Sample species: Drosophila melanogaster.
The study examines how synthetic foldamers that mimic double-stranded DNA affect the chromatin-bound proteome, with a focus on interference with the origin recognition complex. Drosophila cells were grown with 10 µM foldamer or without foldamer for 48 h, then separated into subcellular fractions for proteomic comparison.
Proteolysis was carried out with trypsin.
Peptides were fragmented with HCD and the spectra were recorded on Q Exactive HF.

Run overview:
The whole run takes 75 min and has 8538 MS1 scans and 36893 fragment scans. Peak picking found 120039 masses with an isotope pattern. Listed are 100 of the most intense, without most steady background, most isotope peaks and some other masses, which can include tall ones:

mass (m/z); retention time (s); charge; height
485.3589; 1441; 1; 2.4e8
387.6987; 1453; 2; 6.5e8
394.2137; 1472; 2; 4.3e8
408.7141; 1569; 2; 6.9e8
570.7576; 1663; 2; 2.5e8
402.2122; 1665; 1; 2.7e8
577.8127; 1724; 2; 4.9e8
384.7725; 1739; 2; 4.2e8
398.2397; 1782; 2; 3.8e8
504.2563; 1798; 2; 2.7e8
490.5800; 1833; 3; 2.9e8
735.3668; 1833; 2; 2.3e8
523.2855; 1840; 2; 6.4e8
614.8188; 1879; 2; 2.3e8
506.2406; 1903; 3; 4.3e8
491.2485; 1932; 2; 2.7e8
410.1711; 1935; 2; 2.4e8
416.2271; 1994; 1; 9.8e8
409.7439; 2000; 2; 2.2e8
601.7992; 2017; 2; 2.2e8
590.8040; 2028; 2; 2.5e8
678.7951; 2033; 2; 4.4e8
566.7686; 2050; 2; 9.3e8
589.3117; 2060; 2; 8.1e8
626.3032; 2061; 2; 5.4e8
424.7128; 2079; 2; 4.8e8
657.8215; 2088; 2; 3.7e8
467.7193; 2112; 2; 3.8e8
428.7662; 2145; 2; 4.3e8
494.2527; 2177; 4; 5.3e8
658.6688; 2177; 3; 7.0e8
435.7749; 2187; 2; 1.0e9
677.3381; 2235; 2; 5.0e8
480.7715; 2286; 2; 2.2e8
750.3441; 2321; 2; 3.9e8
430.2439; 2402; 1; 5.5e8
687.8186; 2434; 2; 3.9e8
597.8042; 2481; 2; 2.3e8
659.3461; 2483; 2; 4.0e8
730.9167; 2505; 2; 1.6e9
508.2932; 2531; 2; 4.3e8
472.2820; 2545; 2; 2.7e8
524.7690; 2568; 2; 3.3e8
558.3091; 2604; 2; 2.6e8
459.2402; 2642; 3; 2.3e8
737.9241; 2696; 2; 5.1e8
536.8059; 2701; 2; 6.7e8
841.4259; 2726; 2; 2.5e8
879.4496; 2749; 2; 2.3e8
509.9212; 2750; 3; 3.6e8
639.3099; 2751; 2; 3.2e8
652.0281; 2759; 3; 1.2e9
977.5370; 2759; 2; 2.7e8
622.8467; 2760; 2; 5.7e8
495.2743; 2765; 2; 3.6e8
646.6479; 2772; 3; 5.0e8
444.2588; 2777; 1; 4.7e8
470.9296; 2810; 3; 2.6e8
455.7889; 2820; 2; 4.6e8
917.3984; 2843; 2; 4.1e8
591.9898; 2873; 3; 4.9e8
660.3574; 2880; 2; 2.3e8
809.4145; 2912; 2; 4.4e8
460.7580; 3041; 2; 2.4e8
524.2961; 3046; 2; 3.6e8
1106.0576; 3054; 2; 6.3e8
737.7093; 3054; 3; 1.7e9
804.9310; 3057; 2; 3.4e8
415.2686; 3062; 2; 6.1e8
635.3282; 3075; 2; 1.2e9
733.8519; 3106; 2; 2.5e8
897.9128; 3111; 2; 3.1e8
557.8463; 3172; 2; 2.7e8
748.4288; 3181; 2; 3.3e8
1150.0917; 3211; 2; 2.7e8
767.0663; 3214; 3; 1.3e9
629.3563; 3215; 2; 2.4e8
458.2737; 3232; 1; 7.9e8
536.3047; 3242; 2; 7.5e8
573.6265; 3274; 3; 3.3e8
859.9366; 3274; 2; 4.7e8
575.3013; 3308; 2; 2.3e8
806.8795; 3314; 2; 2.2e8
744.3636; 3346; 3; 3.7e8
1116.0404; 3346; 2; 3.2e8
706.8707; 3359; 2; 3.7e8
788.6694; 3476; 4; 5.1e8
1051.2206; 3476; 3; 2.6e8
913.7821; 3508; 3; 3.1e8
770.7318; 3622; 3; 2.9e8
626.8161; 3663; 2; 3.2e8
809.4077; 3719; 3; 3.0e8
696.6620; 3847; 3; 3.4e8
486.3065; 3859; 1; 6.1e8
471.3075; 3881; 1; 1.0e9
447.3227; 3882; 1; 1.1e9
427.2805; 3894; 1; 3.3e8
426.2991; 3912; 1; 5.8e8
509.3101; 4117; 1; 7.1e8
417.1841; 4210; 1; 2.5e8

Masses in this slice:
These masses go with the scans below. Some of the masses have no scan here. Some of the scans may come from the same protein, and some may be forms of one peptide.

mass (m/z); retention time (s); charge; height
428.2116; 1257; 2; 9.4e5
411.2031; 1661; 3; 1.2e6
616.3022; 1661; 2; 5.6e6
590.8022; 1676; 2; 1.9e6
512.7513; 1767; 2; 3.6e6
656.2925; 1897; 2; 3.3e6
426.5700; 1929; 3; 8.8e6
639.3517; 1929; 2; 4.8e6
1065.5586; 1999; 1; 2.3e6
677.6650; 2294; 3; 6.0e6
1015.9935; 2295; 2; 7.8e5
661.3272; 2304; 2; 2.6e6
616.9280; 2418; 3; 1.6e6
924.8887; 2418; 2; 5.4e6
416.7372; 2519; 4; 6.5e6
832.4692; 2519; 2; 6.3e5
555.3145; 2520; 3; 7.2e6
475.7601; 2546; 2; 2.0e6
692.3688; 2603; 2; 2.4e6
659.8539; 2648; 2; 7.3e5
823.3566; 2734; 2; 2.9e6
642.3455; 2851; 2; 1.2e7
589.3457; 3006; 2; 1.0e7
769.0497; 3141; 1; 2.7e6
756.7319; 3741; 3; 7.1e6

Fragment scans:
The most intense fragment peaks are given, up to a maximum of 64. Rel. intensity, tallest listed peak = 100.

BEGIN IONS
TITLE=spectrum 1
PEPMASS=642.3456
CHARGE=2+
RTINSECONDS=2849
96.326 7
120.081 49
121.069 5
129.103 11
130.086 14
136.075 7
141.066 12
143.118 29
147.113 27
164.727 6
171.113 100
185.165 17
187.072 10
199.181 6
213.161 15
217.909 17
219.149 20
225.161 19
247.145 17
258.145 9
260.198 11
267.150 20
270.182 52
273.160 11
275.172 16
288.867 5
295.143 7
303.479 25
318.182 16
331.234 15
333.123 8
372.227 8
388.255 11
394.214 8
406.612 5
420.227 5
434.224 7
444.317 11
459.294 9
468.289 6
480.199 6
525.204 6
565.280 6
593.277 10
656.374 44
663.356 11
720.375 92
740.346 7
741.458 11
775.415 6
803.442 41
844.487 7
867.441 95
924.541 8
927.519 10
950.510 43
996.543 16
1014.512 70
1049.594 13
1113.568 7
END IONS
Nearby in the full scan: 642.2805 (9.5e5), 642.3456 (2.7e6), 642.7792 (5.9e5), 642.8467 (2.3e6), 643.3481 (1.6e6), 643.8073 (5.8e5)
Annotated peaks: 147.113 = y1 +K, 275.172 = y2 +Q, 388.255 = y3 +I, 459.294 = y4 +A, 663.356 = y6 +GM(+15.99), 720.375 = y7 +G, 867.441 = y8 +F, 434.224 = y8(2+), 1014.512 = y9 +F, 1113.568 = y10 +V, 171.113 = b2 +VA, 270.182 = b3 +V, 129.103 = y1-H2O, 130.086 = y1-NH3, 258.145 = y2-NH3, 656.374 = y7-CH4SO, 803.442 = y8-CH4SO, 950.510 = y9-CH4SO, 143.118 = a2, 219.149 = VF-CO internal, 247.145 = VF internal, 267.150 = FF-CO internal, 295.143 = FF internal, 318.182 = AVF internal, 333.123 = GGM(+15.99)A internal, 394.214 = VFF internal, 120.081 = immonium F
Interpretation: VAVFFGGM(+15.99)AIQK
Assignment confidence: 0.99
Source protein: ATP-dependent RNA helicase WM6 (Hel25E, Q27268)

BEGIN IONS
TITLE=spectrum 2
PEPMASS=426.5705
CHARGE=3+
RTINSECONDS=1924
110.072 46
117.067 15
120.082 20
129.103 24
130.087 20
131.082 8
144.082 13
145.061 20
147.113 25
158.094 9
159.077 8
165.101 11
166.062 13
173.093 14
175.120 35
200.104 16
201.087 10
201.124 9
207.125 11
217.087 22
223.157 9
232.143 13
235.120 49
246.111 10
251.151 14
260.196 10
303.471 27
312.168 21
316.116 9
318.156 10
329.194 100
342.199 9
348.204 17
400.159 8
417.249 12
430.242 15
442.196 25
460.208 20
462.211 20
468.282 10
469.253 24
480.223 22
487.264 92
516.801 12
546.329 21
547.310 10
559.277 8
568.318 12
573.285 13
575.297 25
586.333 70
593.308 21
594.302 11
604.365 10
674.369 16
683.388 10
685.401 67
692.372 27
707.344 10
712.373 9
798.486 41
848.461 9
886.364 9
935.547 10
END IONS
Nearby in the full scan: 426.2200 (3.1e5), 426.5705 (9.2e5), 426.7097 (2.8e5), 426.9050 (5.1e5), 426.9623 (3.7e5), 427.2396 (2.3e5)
Annotated peaks: 175.120 = y1 +R, 232.143 = y2 +G, 329.194 = y3 +P, 165.101 = y3(2+), 430.242 = y4 +T, 487.264 = y5 +G, 586.333 = y6 +V, 685.401 = y7 +V, 798.486 = y8 +I, 935.547 = y9 +H, 468.282 = y9(2+), 516.801 = y10(2+) +P, 145.061 = b2 +SG, 246.111 = b3 +T, 480.223 = b5 +PH, 593.308 = b6 +I, 692.372 = b7 +V, 848.461 = b9 +VG, 158.094 = y1-NH3, 312.168 = y3-NH3, 469.253 = y5-H2O, 568.318 = y6-H2O, 462.211 = b5-H2O, 575.297 = b6-H2O, 674.369 = b7-H2O, 117.067 = a2, 131.082 = GT-CO internal, 159.077 = GT internal, 207.125 = PH-CO internal, 223.157 = HI-CO internal, 235.120 = PH internal, 251.151 = HI internal, 348.204 = PHI internal, 110.072 = immonium H
Interpretation: SGTPHIVVGTPGR
Assignment confidence: 0.99
Source protein: ATP-dependent RNA helicase WM6 (Hel25E, Q27268)

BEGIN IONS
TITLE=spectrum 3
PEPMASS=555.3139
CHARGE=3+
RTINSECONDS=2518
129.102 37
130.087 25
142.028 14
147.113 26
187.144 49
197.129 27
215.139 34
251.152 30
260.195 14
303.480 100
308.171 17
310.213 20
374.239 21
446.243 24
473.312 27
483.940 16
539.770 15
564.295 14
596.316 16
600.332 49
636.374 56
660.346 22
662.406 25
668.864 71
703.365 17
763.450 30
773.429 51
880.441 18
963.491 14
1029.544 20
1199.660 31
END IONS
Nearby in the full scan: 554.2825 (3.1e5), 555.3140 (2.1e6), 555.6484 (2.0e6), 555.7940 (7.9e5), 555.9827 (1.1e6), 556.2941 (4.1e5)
Annotated peaks: 147.113 = y1 +K, 260.195 = y2 +L, 374.239 = y3 +N, 473.312 = y4 +V, 636.374 = y5 +Y, 773.429 = y6 +H, 1029.544 = y8 +QQ, 1199.660 = y10 +GL, 600.332 = y10(2+), 668.864 = y11(2+) +H, 446.243 = y11(3+), 483.940 = y12(3+) +L, 215.139 = b2 +LT, 763.450 = b7, 596.316 = b10(2+) +QHY, 129.102 = y1-H2O, 130.087 = y1-NH3, 660.346 = y11-NH3(2+), 197.129 = b2-H2O, 310.213 = b3-H2O, 187.144 = a2, 251.152 = LH internal, 308.171 = LHG internal
Interpretation: LTLHGLQQHYVNLK
Assignment confidence: 0.99
Source protein: ATP-dependent RNA helicase WM6 (Hel25E, Q27268)

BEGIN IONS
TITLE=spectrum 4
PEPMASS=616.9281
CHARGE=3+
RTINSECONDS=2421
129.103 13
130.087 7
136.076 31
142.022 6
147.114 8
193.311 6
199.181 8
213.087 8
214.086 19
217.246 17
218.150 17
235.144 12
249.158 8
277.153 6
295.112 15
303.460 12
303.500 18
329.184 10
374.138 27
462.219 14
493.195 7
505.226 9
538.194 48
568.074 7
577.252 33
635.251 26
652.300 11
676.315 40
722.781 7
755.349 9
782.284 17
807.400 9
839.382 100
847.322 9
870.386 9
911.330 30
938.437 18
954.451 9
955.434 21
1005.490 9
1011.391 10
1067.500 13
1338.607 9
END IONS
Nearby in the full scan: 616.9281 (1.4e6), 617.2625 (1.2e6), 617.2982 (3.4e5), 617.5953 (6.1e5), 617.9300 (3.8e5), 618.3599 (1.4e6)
Annotated peaks: 147.114 = y1 +K, 218.150 = y2 +A, 462.219 = y4 +DE, 577.252 = y5 +D, 676.315 = y6 +V, 839.382 = y7 +Y, 938.437 = y8 +V, 1067.500 = y9 +E, 295.112 = b2 +FM(+15.99), 538.194 = b4 +QD, 635.251 = b5 +P, 782.284 = b6 +M(+15.99), 911.330 = b7 +E, 129.103 = y1-H2O, 130.087 = y1-NH3, 329.184 = y3-H2O, 213.087 = DP internal, 374.138 = PM(+15.99)E internal, 493.195 = YVDD internal, 136.076 = immonium Y
Interpretation: FM(+15.99)QDPM(+15.99)EVYVDDEAK
Assignment confidence: 0.99
Source protein: ATP-dependent RNA helicase WM6 (Hel25E, Q27268)

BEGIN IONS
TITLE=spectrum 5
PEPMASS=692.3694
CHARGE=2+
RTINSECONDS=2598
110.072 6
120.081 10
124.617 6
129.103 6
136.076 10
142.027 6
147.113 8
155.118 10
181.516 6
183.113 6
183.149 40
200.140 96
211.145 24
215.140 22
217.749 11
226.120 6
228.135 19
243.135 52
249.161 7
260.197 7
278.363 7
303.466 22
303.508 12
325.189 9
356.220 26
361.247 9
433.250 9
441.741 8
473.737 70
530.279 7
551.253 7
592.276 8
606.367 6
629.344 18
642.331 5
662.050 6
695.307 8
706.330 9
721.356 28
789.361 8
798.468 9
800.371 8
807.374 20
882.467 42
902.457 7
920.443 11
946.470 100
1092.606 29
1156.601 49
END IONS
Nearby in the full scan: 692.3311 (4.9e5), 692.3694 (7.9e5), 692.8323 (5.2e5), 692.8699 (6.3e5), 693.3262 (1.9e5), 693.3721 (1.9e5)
Annotated peaks: 147.113 = y1 +K, 551.253 = y4 +QM(+15.99)E, 721.356 = y6 +GI, 946.470 = y8 +PQ, 473.737 = y8(2+), 530.279 = y9(2+) +L, 1156.601 = y10 +P, 228.135 = b2 +NI, 325.189 = b3 +P, 129.103 = y1-H2O, 882.467 = y8-CH4SO, 441.741 = y8-CH4SO(2+), 1092.606 = y10-CH4SO, 200.140 = a2, 183.149 = IP-CO internal, 211.145 = IP internal, 226.120 = PQ internal
Interpretation: NIPLPQGIQM(+15.99)EK
Assignment confidence: 0.99
Source protein: Gamma-soluble NSF attachment protein (gammaSnap1, Q9U6R9)

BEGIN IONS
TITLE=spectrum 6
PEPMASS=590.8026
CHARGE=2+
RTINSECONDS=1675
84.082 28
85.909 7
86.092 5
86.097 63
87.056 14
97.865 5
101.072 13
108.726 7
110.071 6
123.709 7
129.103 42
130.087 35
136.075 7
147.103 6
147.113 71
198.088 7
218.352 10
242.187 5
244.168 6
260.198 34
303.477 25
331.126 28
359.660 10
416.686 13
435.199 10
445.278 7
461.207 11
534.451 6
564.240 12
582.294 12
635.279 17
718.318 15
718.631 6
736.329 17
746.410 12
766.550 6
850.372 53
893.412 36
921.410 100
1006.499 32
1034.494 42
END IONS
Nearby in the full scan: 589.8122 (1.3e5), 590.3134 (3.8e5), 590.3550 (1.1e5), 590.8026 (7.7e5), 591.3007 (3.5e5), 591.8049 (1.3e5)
Annotated peaks: 147.113 = y1 +K, 260.198 = y2 +L, 445.278 = y4 +NA, 746.410 = y7 +EAT, 435.199 = b3 +RYD, 564.240 = b4 +E, 635.279 = b5 +A, 736.329 = b6 +T, 850.372 = b7 +N, 921.410 = b8 +A, 461.207 = b8(2+), 1034.494 = b9 +L, 129.103 = y1-H2O, 130.087 = y1-NH3, 242.187 = y2-H2O, 718.318 = b6-H2O, 359.660 = b6-H2O(2+), 416.686 = b7-H2O(2+), 893.412 = a8, 1006.499 = a9, 582.294 = precursor-NH3(2+), 84.082 = immonium K-NH3, 86.097 = immonium L/I, 87.056 = immonium N, 136.075 = immonium Y
Interpretation: RYDEATNALK
Assignment confidence: 0.99
Source protein: Gamma-soluble NSF attachment protein (gammaSnap1, Q9U6R9)

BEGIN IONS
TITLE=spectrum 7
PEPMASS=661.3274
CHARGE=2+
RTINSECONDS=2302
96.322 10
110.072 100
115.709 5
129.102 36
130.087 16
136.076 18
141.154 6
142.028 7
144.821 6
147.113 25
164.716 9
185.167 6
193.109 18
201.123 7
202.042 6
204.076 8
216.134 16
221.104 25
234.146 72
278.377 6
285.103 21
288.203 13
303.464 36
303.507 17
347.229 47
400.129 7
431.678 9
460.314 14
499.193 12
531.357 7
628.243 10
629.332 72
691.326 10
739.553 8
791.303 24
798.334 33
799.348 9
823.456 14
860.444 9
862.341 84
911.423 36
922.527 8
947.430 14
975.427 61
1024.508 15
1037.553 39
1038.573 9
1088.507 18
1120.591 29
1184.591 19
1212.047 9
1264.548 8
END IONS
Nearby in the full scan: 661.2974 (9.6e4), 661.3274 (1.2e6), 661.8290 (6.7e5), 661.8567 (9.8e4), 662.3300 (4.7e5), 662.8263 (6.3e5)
Annotated peaks: 147.113 = y1 +K, 234.146 = y2 +S, 347.229 = y3 +L, 460.314 = y4 +I, 531.357 = y5 +A, 823.456 = y7 +EY, 922.527 = y8 +V, 1037.553 = y9 +D, 1184.591 = y10 +M(+15.99), 285.103 = b2 +HM(+15.99), 400.129 = b3 +D, 499.193 = b4 +V, 628.243 = b5 +E, 791.303 = b6 +Y, 862.341 = b7 +A, 431.678 = b7(2+), 975.427 = b8 +I, 1088.507 = b9 +L, 129.102 = y1-H2O, 130.087 = y1-NH3, 216.134 = y2-H2O, 1120.591 = y10-CH4SO, 221.104 = b2-CH4SO, 911.423 = b8-CH4SO, 1024.508 = b9-CH4SO, 947.430 = a8, 629.332 = precursor-CH4SO(2+), 201.123 = LS internal, 110.072 = immonium H, 136.076 = immonium Y
Interpretation: HM(+15.99)DVEYAILSK
Assignment confidence: 0.90
Alternative assignments: HM(+15.99)DVEYALLSK (0.05)
Mass alone cannot separate the I and L versions.
Source protein: Gamma-soluble NSF attachment protein (gammaSnap1, Q9U6R9)

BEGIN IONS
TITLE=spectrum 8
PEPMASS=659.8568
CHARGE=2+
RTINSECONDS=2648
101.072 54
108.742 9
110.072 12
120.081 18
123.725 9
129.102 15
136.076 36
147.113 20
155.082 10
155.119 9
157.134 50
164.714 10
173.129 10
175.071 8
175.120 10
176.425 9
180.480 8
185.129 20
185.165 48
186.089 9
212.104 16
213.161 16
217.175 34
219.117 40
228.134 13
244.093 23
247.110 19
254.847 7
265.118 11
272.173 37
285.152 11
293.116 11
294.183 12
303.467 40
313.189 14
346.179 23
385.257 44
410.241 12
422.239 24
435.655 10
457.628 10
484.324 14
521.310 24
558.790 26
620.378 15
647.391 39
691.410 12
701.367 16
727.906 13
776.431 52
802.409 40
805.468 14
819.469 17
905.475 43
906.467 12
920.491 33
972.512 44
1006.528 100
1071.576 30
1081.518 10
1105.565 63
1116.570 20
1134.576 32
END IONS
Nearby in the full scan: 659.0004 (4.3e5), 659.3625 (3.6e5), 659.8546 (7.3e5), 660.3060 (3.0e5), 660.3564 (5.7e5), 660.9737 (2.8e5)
Annotated peaks: 175.120 = y1 +R, 272.173 = y2 +P, 385.257 = y3 +L, 484.324 = y4 +V, 647.391 = y5 +Y, 776.431 = y6 +E, 905.475 = y7 +E, 1006.528 = y8 +T, 1134.576 = y9 +Q, 185.129 = b2 +AL, 313.189 = b3 +Q, 1116.570 = y9-H2O, 558.790 = y9-H2O(2+), 157.134 = a2, 101.072 = immonium Q, 136.076 = immonium Y
Interpretation: ALQTEEYVLPR
Assignment confidence: 0.99
Source protein: Glutamine-dependent NAD(+) synthetase (Nadsyn, Q9VYA0)
Looks chimeric with: VLGQDNAVVQFK, charge 2, m/z 659.36; its peaks: 147.113 = y1, 213.161 = b2, 294.183 = y2, 422.239 = y3, 521.310 = y4, 620.378 = y5, 920.491 = y8, 1105.565 = y10

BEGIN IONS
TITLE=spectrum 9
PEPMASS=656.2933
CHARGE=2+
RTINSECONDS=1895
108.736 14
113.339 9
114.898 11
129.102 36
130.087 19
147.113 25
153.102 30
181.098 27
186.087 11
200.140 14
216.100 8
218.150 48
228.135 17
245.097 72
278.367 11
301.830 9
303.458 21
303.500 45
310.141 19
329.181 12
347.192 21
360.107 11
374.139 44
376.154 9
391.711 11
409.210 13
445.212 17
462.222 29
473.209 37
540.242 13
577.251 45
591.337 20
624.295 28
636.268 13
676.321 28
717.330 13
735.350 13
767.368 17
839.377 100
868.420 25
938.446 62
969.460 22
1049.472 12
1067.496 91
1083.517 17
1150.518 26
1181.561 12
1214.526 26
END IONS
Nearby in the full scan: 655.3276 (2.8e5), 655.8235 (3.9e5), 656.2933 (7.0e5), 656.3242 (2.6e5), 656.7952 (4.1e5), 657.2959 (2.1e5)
Relative to scan 4, the neutral mass is about 537.19 Da lighter. Shared peaks include that scan's y1, y2, y4, y5, y6, y7, y8 and y9. Moved by the same mass: that scan's b6 to 245.097 (b2 here), b7 to 374.139 (b3 here).
Annotated peaks: 147.113 = y1 +K, 218.150 = y2 +A, 347.192 = y3 +E, 462.222 = y4 +D, 577.251 = y5 +D, 676.321 = y6 +V, 839.377 = y7 +Y, 938.446 = y8 +V, 1067.496 = y9 +E, 1214.526 = y10 +M(+15.99), 245.097 = b2 +PM(+15.99), 374.139 = b3 +E, 473.209 = b4 +V, 636.268 = b5 +Y, 735.350 = b6 +V, 129.102 = y1-H2O, 130.087 = y1-NH3, 200.140 = y2-H2O, 329.181 = y3-H2O, 1049.472 = y9-H2O, 181.098 = b2-CH4SO, 310.141 = b3-CH4SO, 409.210 = b4-CH4SO, 717.330 = b6-H2O, 445.212 = a4, 624.295 = precursor-CH4SO(2+), 360.107 = DDE internal, 376.154 = M(+15.99)EV internal
Interpretation: PM(+15.99)EVYVDDEAK
Assignment confidence: 0.99
Source protein: ATP-dependent RNA helicase WM6 (Hel25E, Q27268)

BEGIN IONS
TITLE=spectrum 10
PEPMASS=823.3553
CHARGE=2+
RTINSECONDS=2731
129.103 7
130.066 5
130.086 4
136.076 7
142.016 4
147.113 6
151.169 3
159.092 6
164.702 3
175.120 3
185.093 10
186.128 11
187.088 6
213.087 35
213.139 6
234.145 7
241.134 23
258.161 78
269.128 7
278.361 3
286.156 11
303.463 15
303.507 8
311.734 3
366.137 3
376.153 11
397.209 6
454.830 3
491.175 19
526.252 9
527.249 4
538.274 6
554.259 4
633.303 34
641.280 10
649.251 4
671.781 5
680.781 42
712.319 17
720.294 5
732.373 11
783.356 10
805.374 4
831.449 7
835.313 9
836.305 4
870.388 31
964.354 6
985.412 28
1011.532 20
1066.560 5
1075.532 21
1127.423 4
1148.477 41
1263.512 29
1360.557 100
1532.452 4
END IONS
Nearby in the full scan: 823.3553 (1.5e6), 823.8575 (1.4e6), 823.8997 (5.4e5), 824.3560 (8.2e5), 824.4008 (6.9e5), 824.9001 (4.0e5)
Annotated peaks: 147.113 = y1 +K, 234.145 = y2 +S, 397.209 = y3 +Y, 526.252 = y4 +E, 641.280 = y5 +D, 712.319 = y6 +A, 783.356 = y7 +A, 870.388 = y8 +S, 985.412 = y9 +D, 1148.477 = y10 +Y, 1263.512 = y11 +D, 1360.557 = y12 +P, 680.781 = y12(2+), 286.156 = b2 +WV, 129.103 = y1-H2O, 130.086 = y1-NH3, 671.781 = y12-H2O(2+), 258.161 = a2, 185.093 = PD-CO internal, 213.087 = PD internal, 376.153 = PDY internal, 491.175 = PDYD internal, 649.251 = PDYDSA internal, 136.076 = immonium Y, 159.092 = immonium W
Interpretation: WVPDYDSAADEYSK
Assignment confidence: 0.99
Source protein: Gamma-soluble NSF attachment protein (gammaSnap1, Q9U6R9)

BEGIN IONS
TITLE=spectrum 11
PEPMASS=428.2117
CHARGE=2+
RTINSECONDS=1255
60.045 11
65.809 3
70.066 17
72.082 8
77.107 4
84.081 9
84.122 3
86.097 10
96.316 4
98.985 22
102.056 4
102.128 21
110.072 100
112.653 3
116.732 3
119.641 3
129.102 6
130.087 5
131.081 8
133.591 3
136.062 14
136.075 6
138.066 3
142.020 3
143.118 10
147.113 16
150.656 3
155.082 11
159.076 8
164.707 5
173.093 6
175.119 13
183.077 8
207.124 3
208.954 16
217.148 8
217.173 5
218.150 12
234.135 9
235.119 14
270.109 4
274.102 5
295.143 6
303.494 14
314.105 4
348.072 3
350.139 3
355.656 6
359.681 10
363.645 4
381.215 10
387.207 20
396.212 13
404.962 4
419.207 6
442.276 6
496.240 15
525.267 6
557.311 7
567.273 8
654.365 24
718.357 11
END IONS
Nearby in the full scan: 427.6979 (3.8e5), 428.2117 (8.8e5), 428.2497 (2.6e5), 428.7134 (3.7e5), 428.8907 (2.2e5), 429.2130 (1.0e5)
Annotated peaks: 175.119 = y1 +R, 718.357 = y6, 359.681 = y6(2+), 235.119 = b2 +HP, 442.276 = y4-CH4SO, 207.124 = a2, 396.212 = precursor-CH4SO(2+), 419.207 = precursor-H2O(2+), 70.066 = immonium P, 86.097 = immonium L/I, 110.072 = immonium H
Interpretation: HPDM(+15.99)ALR
Assignment confidence: 0.50
Source protein: Gamma-soluble NSF attachment protein (gammaSnap1, Q9U6R9), if the peptide is right

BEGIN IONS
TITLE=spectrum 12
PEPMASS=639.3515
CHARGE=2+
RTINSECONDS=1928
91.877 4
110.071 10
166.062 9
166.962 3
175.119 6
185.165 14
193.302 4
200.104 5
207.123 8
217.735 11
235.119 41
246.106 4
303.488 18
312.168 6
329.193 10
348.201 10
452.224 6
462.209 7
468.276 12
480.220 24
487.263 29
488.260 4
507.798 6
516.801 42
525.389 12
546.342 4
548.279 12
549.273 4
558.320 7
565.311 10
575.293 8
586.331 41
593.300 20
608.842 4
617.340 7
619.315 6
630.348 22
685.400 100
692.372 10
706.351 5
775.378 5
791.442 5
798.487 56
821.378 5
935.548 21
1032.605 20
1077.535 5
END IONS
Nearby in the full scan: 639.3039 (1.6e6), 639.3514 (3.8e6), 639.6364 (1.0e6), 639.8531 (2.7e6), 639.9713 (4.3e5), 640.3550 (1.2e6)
The same neutral mass as scan 2, at another charge and at about the same time. Recurring here: that scan's y3, y5, y6, y7, y8, y9, y9(2+) and y10(2+).
Annotated peaks: 175.119 = y1 +R, 329.193 = y3 +PG, 487.263 = y5 +GT, 586.331 = y6 +V, 685.400 = y7 +V, 798.487 = y8 +I, 935.548 = y9 +H, 468.276 = y9(2+), 1032.605 = y10 +P, 516.801 = y10(2+), 246.106 = b3 +SGT, 480.220 = b5 +PH, 593.300 = b6 +I, 692.372 = b7 +V, 791.442 = b8 +V, 312.168 = y3-NH3, 507.798 = y10-H2O(2+), 558.320 = y11-H2O(2+), 462.209 = b5-H2O, 575.293 = b6-H2O, 452.224 = a5, 565.311 = a6, 630.348 = precursor-H2O(2+), 207.123 = PH-CO internal, 235.119 = PH internal, 348.201 = PHI internal, 546.342 = PHIVV internal, 110.071 = immonium H
Interpretation: SGTPHIVVGTPGR
Assignment confidence: 0.99
Source protein: ATP-dependent RNA helicase WM6 (Hel25E, Q27268)

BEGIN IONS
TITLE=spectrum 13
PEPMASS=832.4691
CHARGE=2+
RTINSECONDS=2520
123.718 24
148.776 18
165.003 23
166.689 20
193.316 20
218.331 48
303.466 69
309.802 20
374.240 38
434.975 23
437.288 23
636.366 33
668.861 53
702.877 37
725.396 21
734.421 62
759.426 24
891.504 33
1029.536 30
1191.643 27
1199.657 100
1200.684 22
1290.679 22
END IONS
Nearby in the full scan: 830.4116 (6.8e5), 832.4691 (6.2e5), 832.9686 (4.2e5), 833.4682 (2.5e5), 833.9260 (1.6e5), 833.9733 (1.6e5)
Same neutral mass as scan 3, at another charge and at about the same time. Recurring here: scan 3's y3, y5, y8, y10 and y11(2+).
Annotated peaks: 374.240 = y3 +NLK, 636.366 = y5 +YV, 1029.536 = y8 +QQH, 1199.657 = y10 +GL, 668.861 = y11(2+) +H, 725.396 = y12(2+) +L, 891.504 = b8, 1191.643 = b10 +HY, 1290.679 = b11 +V, 702.877 = b12(2+) +N, 759.426 = b13(2+) +L
Interpretation: LTLHGLQQHYVNLK
Assignment confidence: 0.99
Source protein: ATP-dependent RNA helicase WM6 (Hel25E, Q27268)

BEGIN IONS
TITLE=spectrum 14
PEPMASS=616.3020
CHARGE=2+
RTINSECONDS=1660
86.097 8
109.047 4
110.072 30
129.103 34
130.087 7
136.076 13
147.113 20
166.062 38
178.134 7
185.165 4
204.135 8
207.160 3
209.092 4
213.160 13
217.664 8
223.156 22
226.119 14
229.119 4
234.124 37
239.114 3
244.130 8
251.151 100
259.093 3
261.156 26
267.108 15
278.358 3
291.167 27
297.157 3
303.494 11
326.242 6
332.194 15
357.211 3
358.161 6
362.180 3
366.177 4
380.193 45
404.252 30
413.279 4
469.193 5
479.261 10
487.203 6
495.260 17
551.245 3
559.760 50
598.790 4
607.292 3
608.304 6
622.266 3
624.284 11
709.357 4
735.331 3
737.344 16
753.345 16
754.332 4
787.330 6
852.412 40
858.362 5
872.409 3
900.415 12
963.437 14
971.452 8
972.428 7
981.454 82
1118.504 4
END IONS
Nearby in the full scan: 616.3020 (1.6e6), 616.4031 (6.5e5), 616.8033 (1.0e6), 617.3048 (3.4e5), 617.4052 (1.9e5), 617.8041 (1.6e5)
Annotated peaks: 147.113 = y1 +K, 261.156 = y2 +N, 332.194 = y3 +A, 495.260 = y4 +Y, 753.345 = y6 +EE, 852.412 = y7 +V, 981.454 = y8 +E, 1118.504 = y9 +H, 559.760 = y9(2+), 251.151 = b2 +LH, 380.193 = b3 +E, 479.261 = b4 +V, 608.304 = b5 +E, 737.344 = b6 +E, 900.415 = b7 +Y, 971.452 = b8 +A, 129.103 = y1-H2O, 130.087 = y1-NH3, 244.130 = y2-NH3, 735.331 = y6-H2O, 963.437 = y8-H2O, 551.245 = y9-NH3(2+), 362.180 = b3-H2O, 223.156 = a2, 709.357 = a6, 607.292 = precursor-H2O(2+), 229.119 = EV internal, 239.114 = HE-CO internal, 259.093 = EE internal, 267.108 = HE internal, 358.161 = EVE internal, 366.177 = HEV internal, 487.203 = EVEE internal, 86.097 = immonium L/I, 110.072 = immonium H, 136.076 = immonium Y
Interpretation: LHEVEEYANK
Assignment confidence: 0.99
Source protein: Gamma-soluble NSF attachment protein (gammaSnap1, Q9U6R9)

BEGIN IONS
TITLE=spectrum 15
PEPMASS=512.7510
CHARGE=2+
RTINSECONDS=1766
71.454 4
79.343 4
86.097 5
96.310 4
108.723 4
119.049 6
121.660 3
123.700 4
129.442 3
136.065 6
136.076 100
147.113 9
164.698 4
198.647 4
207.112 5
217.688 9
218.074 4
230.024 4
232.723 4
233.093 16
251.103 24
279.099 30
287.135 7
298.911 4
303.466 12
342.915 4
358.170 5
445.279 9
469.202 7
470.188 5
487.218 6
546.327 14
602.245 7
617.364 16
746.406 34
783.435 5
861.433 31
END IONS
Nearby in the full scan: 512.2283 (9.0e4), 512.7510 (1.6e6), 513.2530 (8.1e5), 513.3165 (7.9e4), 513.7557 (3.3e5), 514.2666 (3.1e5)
Compared with scan 6, the neutral mass is about 156.10 Da lighter. Shared peaks include scan 6's y1, y4 and y7. Shifted by that mass: that scan's b3 to 279.099 (b2 here).
Annotated peaks: 147.113 = y1 +K, 445.279 = y4 +NAL, 546.327 = y5 +T, 617.364 = y6 +A, 746.406 = y7 +E, 861.433 = y8 +D, 279.099 = b2 +YD, 251.103 = a2, 287.135 = ATN internal, 86.097 = immonium L/I, 136.076 = immonium Y
Interpretation: YDEATNALK
Assignment confidence: 0.99
Source protein: Gamma-soluble NSF attachment protein (gammaSnap1, Q9U6R9)

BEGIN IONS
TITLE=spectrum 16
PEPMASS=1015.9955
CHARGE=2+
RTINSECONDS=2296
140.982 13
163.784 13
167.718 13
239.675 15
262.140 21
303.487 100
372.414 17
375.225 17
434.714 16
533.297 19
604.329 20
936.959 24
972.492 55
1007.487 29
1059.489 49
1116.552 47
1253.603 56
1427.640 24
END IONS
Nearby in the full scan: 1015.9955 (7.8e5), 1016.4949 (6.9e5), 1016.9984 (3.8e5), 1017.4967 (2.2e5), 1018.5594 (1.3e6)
Annotated peaks: 262.140 = y2 +DK, 375.225 = y3 +L, 533.297 = y5 +SA, 604.329 = y6 +A, 972.492 = y10, 1116.552 = y12 +GS, 1253.603 = y13 +H, 936.959 = y18(2+), 1059.489 = b10, 1427.640 = b14, 1007.487 = precursor-NH3(2+)
Interpretation: SASLYQQHGSPEAAASALDK
Assignment confidence: 0.90
Source protein: Gamma-soluble NSF attachment protein (gammaSnap1, Q9U6R9)

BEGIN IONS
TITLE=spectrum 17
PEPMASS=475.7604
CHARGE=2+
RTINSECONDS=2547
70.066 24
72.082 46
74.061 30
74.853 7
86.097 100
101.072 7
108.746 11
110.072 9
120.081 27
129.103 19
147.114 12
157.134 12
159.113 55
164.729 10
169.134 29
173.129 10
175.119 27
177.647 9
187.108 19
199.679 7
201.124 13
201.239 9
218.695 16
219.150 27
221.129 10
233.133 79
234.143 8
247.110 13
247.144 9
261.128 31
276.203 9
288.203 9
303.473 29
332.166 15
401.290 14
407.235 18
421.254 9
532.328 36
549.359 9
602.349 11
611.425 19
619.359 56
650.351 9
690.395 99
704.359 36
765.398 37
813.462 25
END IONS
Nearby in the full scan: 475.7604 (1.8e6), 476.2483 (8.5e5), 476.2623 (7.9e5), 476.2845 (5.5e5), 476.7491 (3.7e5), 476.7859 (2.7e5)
Annotated peaks: 175.119 = y1 +R, 288.203 = y2 +I, 532.328 = y4 +PF, 619.359 = y5 +S, 690.395 = y6 +A, 261.128 = b2 +M(+15.99)L, 332.166 = b3 +A, 233.133 = a2, 70.066 = immonium P, 86.097 = immonium L/I, 120.081 = immonium F
Interpretation: M(+15.99)LASPFIR
Assignment confidence: 0.99
Source protein: Gamma-soluble NSF attachment protein (gammaSnap1, Q9U6R9)

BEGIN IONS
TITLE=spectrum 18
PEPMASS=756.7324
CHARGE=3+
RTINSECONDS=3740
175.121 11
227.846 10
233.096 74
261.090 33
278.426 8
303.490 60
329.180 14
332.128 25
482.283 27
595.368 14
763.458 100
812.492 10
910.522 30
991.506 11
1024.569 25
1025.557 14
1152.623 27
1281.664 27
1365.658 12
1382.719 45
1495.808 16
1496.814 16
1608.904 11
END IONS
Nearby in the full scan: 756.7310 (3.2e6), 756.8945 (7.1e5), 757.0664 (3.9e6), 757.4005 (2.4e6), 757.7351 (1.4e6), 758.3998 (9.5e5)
Annotated peaks: 175.121 = y1 +R, 482.283 = y4 +GIH, 595.368 = y5 +I, 763.458 = y7 +PA, 910.522 = y8 +F, 1024.569 = y9 +N, 1152.623 = y10 +Q, 1281.664 = y11 +E, 1382.719 = y12 +T, 1495.808 = y13 +L, 1608.904 = y14 +L, 261.090 = b2 +C[+58.0055]V, 332.128 = b3 +A, 233.096 = a2, 329.180 = LSQ internal, 1496.814 = y13 M+1
Interpretation: C[+58.0055]VALSQLLTEQNFPAIGIHR
Assignment confidence: 0.90
Source protein: ATP-dependent RNA helicase WM6 (Hel25E, Q27268)

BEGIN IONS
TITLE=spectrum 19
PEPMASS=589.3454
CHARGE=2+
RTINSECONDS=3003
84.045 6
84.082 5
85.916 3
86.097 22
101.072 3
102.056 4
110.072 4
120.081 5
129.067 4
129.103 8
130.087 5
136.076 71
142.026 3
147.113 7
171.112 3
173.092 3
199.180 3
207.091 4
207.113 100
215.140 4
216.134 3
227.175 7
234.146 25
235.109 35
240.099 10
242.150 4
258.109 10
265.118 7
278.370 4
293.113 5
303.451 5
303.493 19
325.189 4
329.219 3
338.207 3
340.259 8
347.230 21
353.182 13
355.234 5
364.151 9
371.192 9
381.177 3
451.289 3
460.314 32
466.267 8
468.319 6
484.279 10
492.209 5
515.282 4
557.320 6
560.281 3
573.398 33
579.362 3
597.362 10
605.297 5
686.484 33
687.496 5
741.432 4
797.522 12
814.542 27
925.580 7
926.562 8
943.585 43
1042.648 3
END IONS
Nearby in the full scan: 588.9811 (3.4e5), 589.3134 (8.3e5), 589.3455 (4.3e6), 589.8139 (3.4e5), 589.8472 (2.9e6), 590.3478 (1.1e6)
Annotated peaks: 147.113 = y1 +K, 234.146 = y2 +S, 347.230 = y3 +L, 460.314 = y4 +L, 573.398 = y5 +I, 686.484 = y6 +I, 814.542 = y7 +Q, 943.585 = y8 +E, 235.109 = b2 +AY, 364.151 = b3 +E, 492.209 = b4 +Q, 605.297 = b5 +I, 129.103 = y1-H2O, 130.087 = y1-NH3, 216.134 = y2-H2O, 329.219 = y3-H2O, 797.522 = y7-NH3, 925.580 = y8-H2O, 926.562 = y8-NH3, 207.113 = a2, 199.180 = II-CO internal, 227.175 = II internal, 240.099 = EQ-H2O internal, 242.150 = QI internal, 258.109 = EQ internal, 265.118 = YE-CO internal, 293.113 = YE internal, 340.259 = IIL internal, 353.182 = EQI-H2O internal, 355.234 = QII internal, 371.192 = EQI internal, 468.319 = QIIL internal, 484.279 = EQII internal, 84.045 = immonium E-H2O, 84.082 = immonium K-NH3, 86.097 = immonium L/I, 101.072 = immonium Q, 102.056 = immonium E, 136.076 = immonium Y
Interpretation: AYEQIILLSK
Assignment confidence: 0.99
Source protein: Gamma-soluble NSF attachment protein (gammaSnap1, Q9U6R9)

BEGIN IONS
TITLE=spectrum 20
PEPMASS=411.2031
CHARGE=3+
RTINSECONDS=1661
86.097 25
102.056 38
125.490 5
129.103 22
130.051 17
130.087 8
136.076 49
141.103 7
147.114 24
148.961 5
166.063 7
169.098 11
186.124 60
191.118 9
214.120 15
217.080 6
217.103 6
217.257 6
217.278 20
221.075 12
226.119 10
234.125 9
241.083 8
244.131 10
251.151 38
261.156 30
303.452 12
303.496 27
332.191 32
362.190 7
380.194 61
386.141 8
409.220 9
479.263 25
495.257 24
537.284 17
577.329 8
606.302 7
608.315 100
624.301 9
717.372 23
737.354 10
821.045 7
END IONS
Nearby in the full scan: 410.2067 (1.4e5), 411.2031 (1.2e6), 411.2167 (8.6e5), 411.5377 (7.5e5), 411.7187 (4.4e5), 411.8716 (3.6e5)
The same neutral mass as scan 14, at another charge and at about the same time. Recurring here: scan 14's b2, b3, b4, b6, y1, y2, y3 and y4.
Annotated peaks: 147.114 = y1 +K, 261.156 = y2 +N, 332.191 = y3 +A, 495.257 = y4 +Y, 624.301 = y5 +E, 251.151 = b2 +LH, 380.194 = b3 +E, 479.263 = b4 +V, 737.354 = b6 +EE, 129.103 = y1-H2O, 130.087 = y1-NH3, 244.131 = y2-NH3, 86.097 = immonium L/I, 102.056 = immonium E, 136.076 = immonium Y
Interpretation: LHEVEEYANK
Assignment confidence: 0.99
Source protein: Gamma-soluble NSF attachment protein (gammaSnap1, Q9U6R9)

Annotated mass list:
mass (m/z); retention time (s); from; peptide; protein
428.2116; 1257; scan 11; HPDM(+15.99)ALR (only a guess); gammaSnap1, if the peptide is right
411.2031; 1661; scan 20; LHEVEEYANK; gammaSnap1
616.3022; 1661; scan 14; LHEVEEYANK; gammaSnap1
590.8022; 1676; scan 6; RYDEATNALK; gammaSnap1
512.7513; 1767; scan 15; YDEATNALK; gammaSnap1
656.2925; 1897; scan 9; PM(+15.99)EVYVDDEAK; Hel25E
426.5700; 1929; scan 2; SGTPHIVVGTPGR; Hel25E
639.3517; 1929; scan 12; SGTPHIVVGTPGR; Hel25E
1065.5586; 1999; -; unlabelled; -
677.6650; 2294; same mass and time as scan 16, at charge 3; SASLYQQHGSPEAAASALDK; gammaSnap1
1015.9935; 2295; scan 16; SASLYQQHGSPEAAASALDK; gammaSnap1
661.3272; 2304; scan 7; HM(+15.99)DVEYAILSK; gammaSnap1
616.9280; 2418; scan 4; FM(+15.99)QDPM(+15.99)EVYVDDEAK; Hel25E
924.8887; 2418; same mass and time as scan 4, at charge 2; FM(+15.99)QDPM(+15.99)EVYVDDEAK; Hel25E
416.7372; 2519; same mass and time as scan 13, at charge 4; LTLHGLQQHYVNLK; Hel25E
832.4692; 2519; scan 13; LTLHGLQQHYVNLK; Hel25E
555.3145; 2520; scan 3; LTLHGLQQHYVNLK; Hel25E
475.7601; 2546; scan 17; M(+15.99)LASPFIR; gammaSnap1
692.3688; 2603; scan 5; NIPLPQGIQM(+15.99)EK; gammaSnap1
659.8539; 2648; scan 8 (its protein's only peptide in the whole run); ALQTEEYVLPR; Nadsyn (rests on one peptide)
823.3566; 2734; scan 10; WVPDYDSAADEYSK; gammaSnap1
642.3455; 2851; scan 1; VAVFFGGM(+15.99)AIQK; Hel25E
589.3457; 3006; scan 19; AYEQIILLSK; gammaSnap1
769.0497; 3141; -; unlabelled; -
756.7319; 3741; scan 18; C[+58.0055]VALSQLLTEQNFPAIGIHR; Hel25E

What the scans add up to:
- Scans 1, 2, 3, 4, 9, 12, 13 and 18: 6 peptides of ATP-dependent RNA helicase WM6 (Hel25E, Q27268). These scans cover residues 142-153, 160-172, 239-267 and 297-316 of its 424 residues.
- Scans 5, 6, 7, 10, 14, 15, 16, 17, 19 and 20: 9 peptides of Gamma-soluble NSF attachment protein (gammaSnap1, Q9U6R9). These scans cover residues 30-43, 80-89, 94-123, 172-181 and 253-283 of its 302 residues. Scan 11 may belong here too.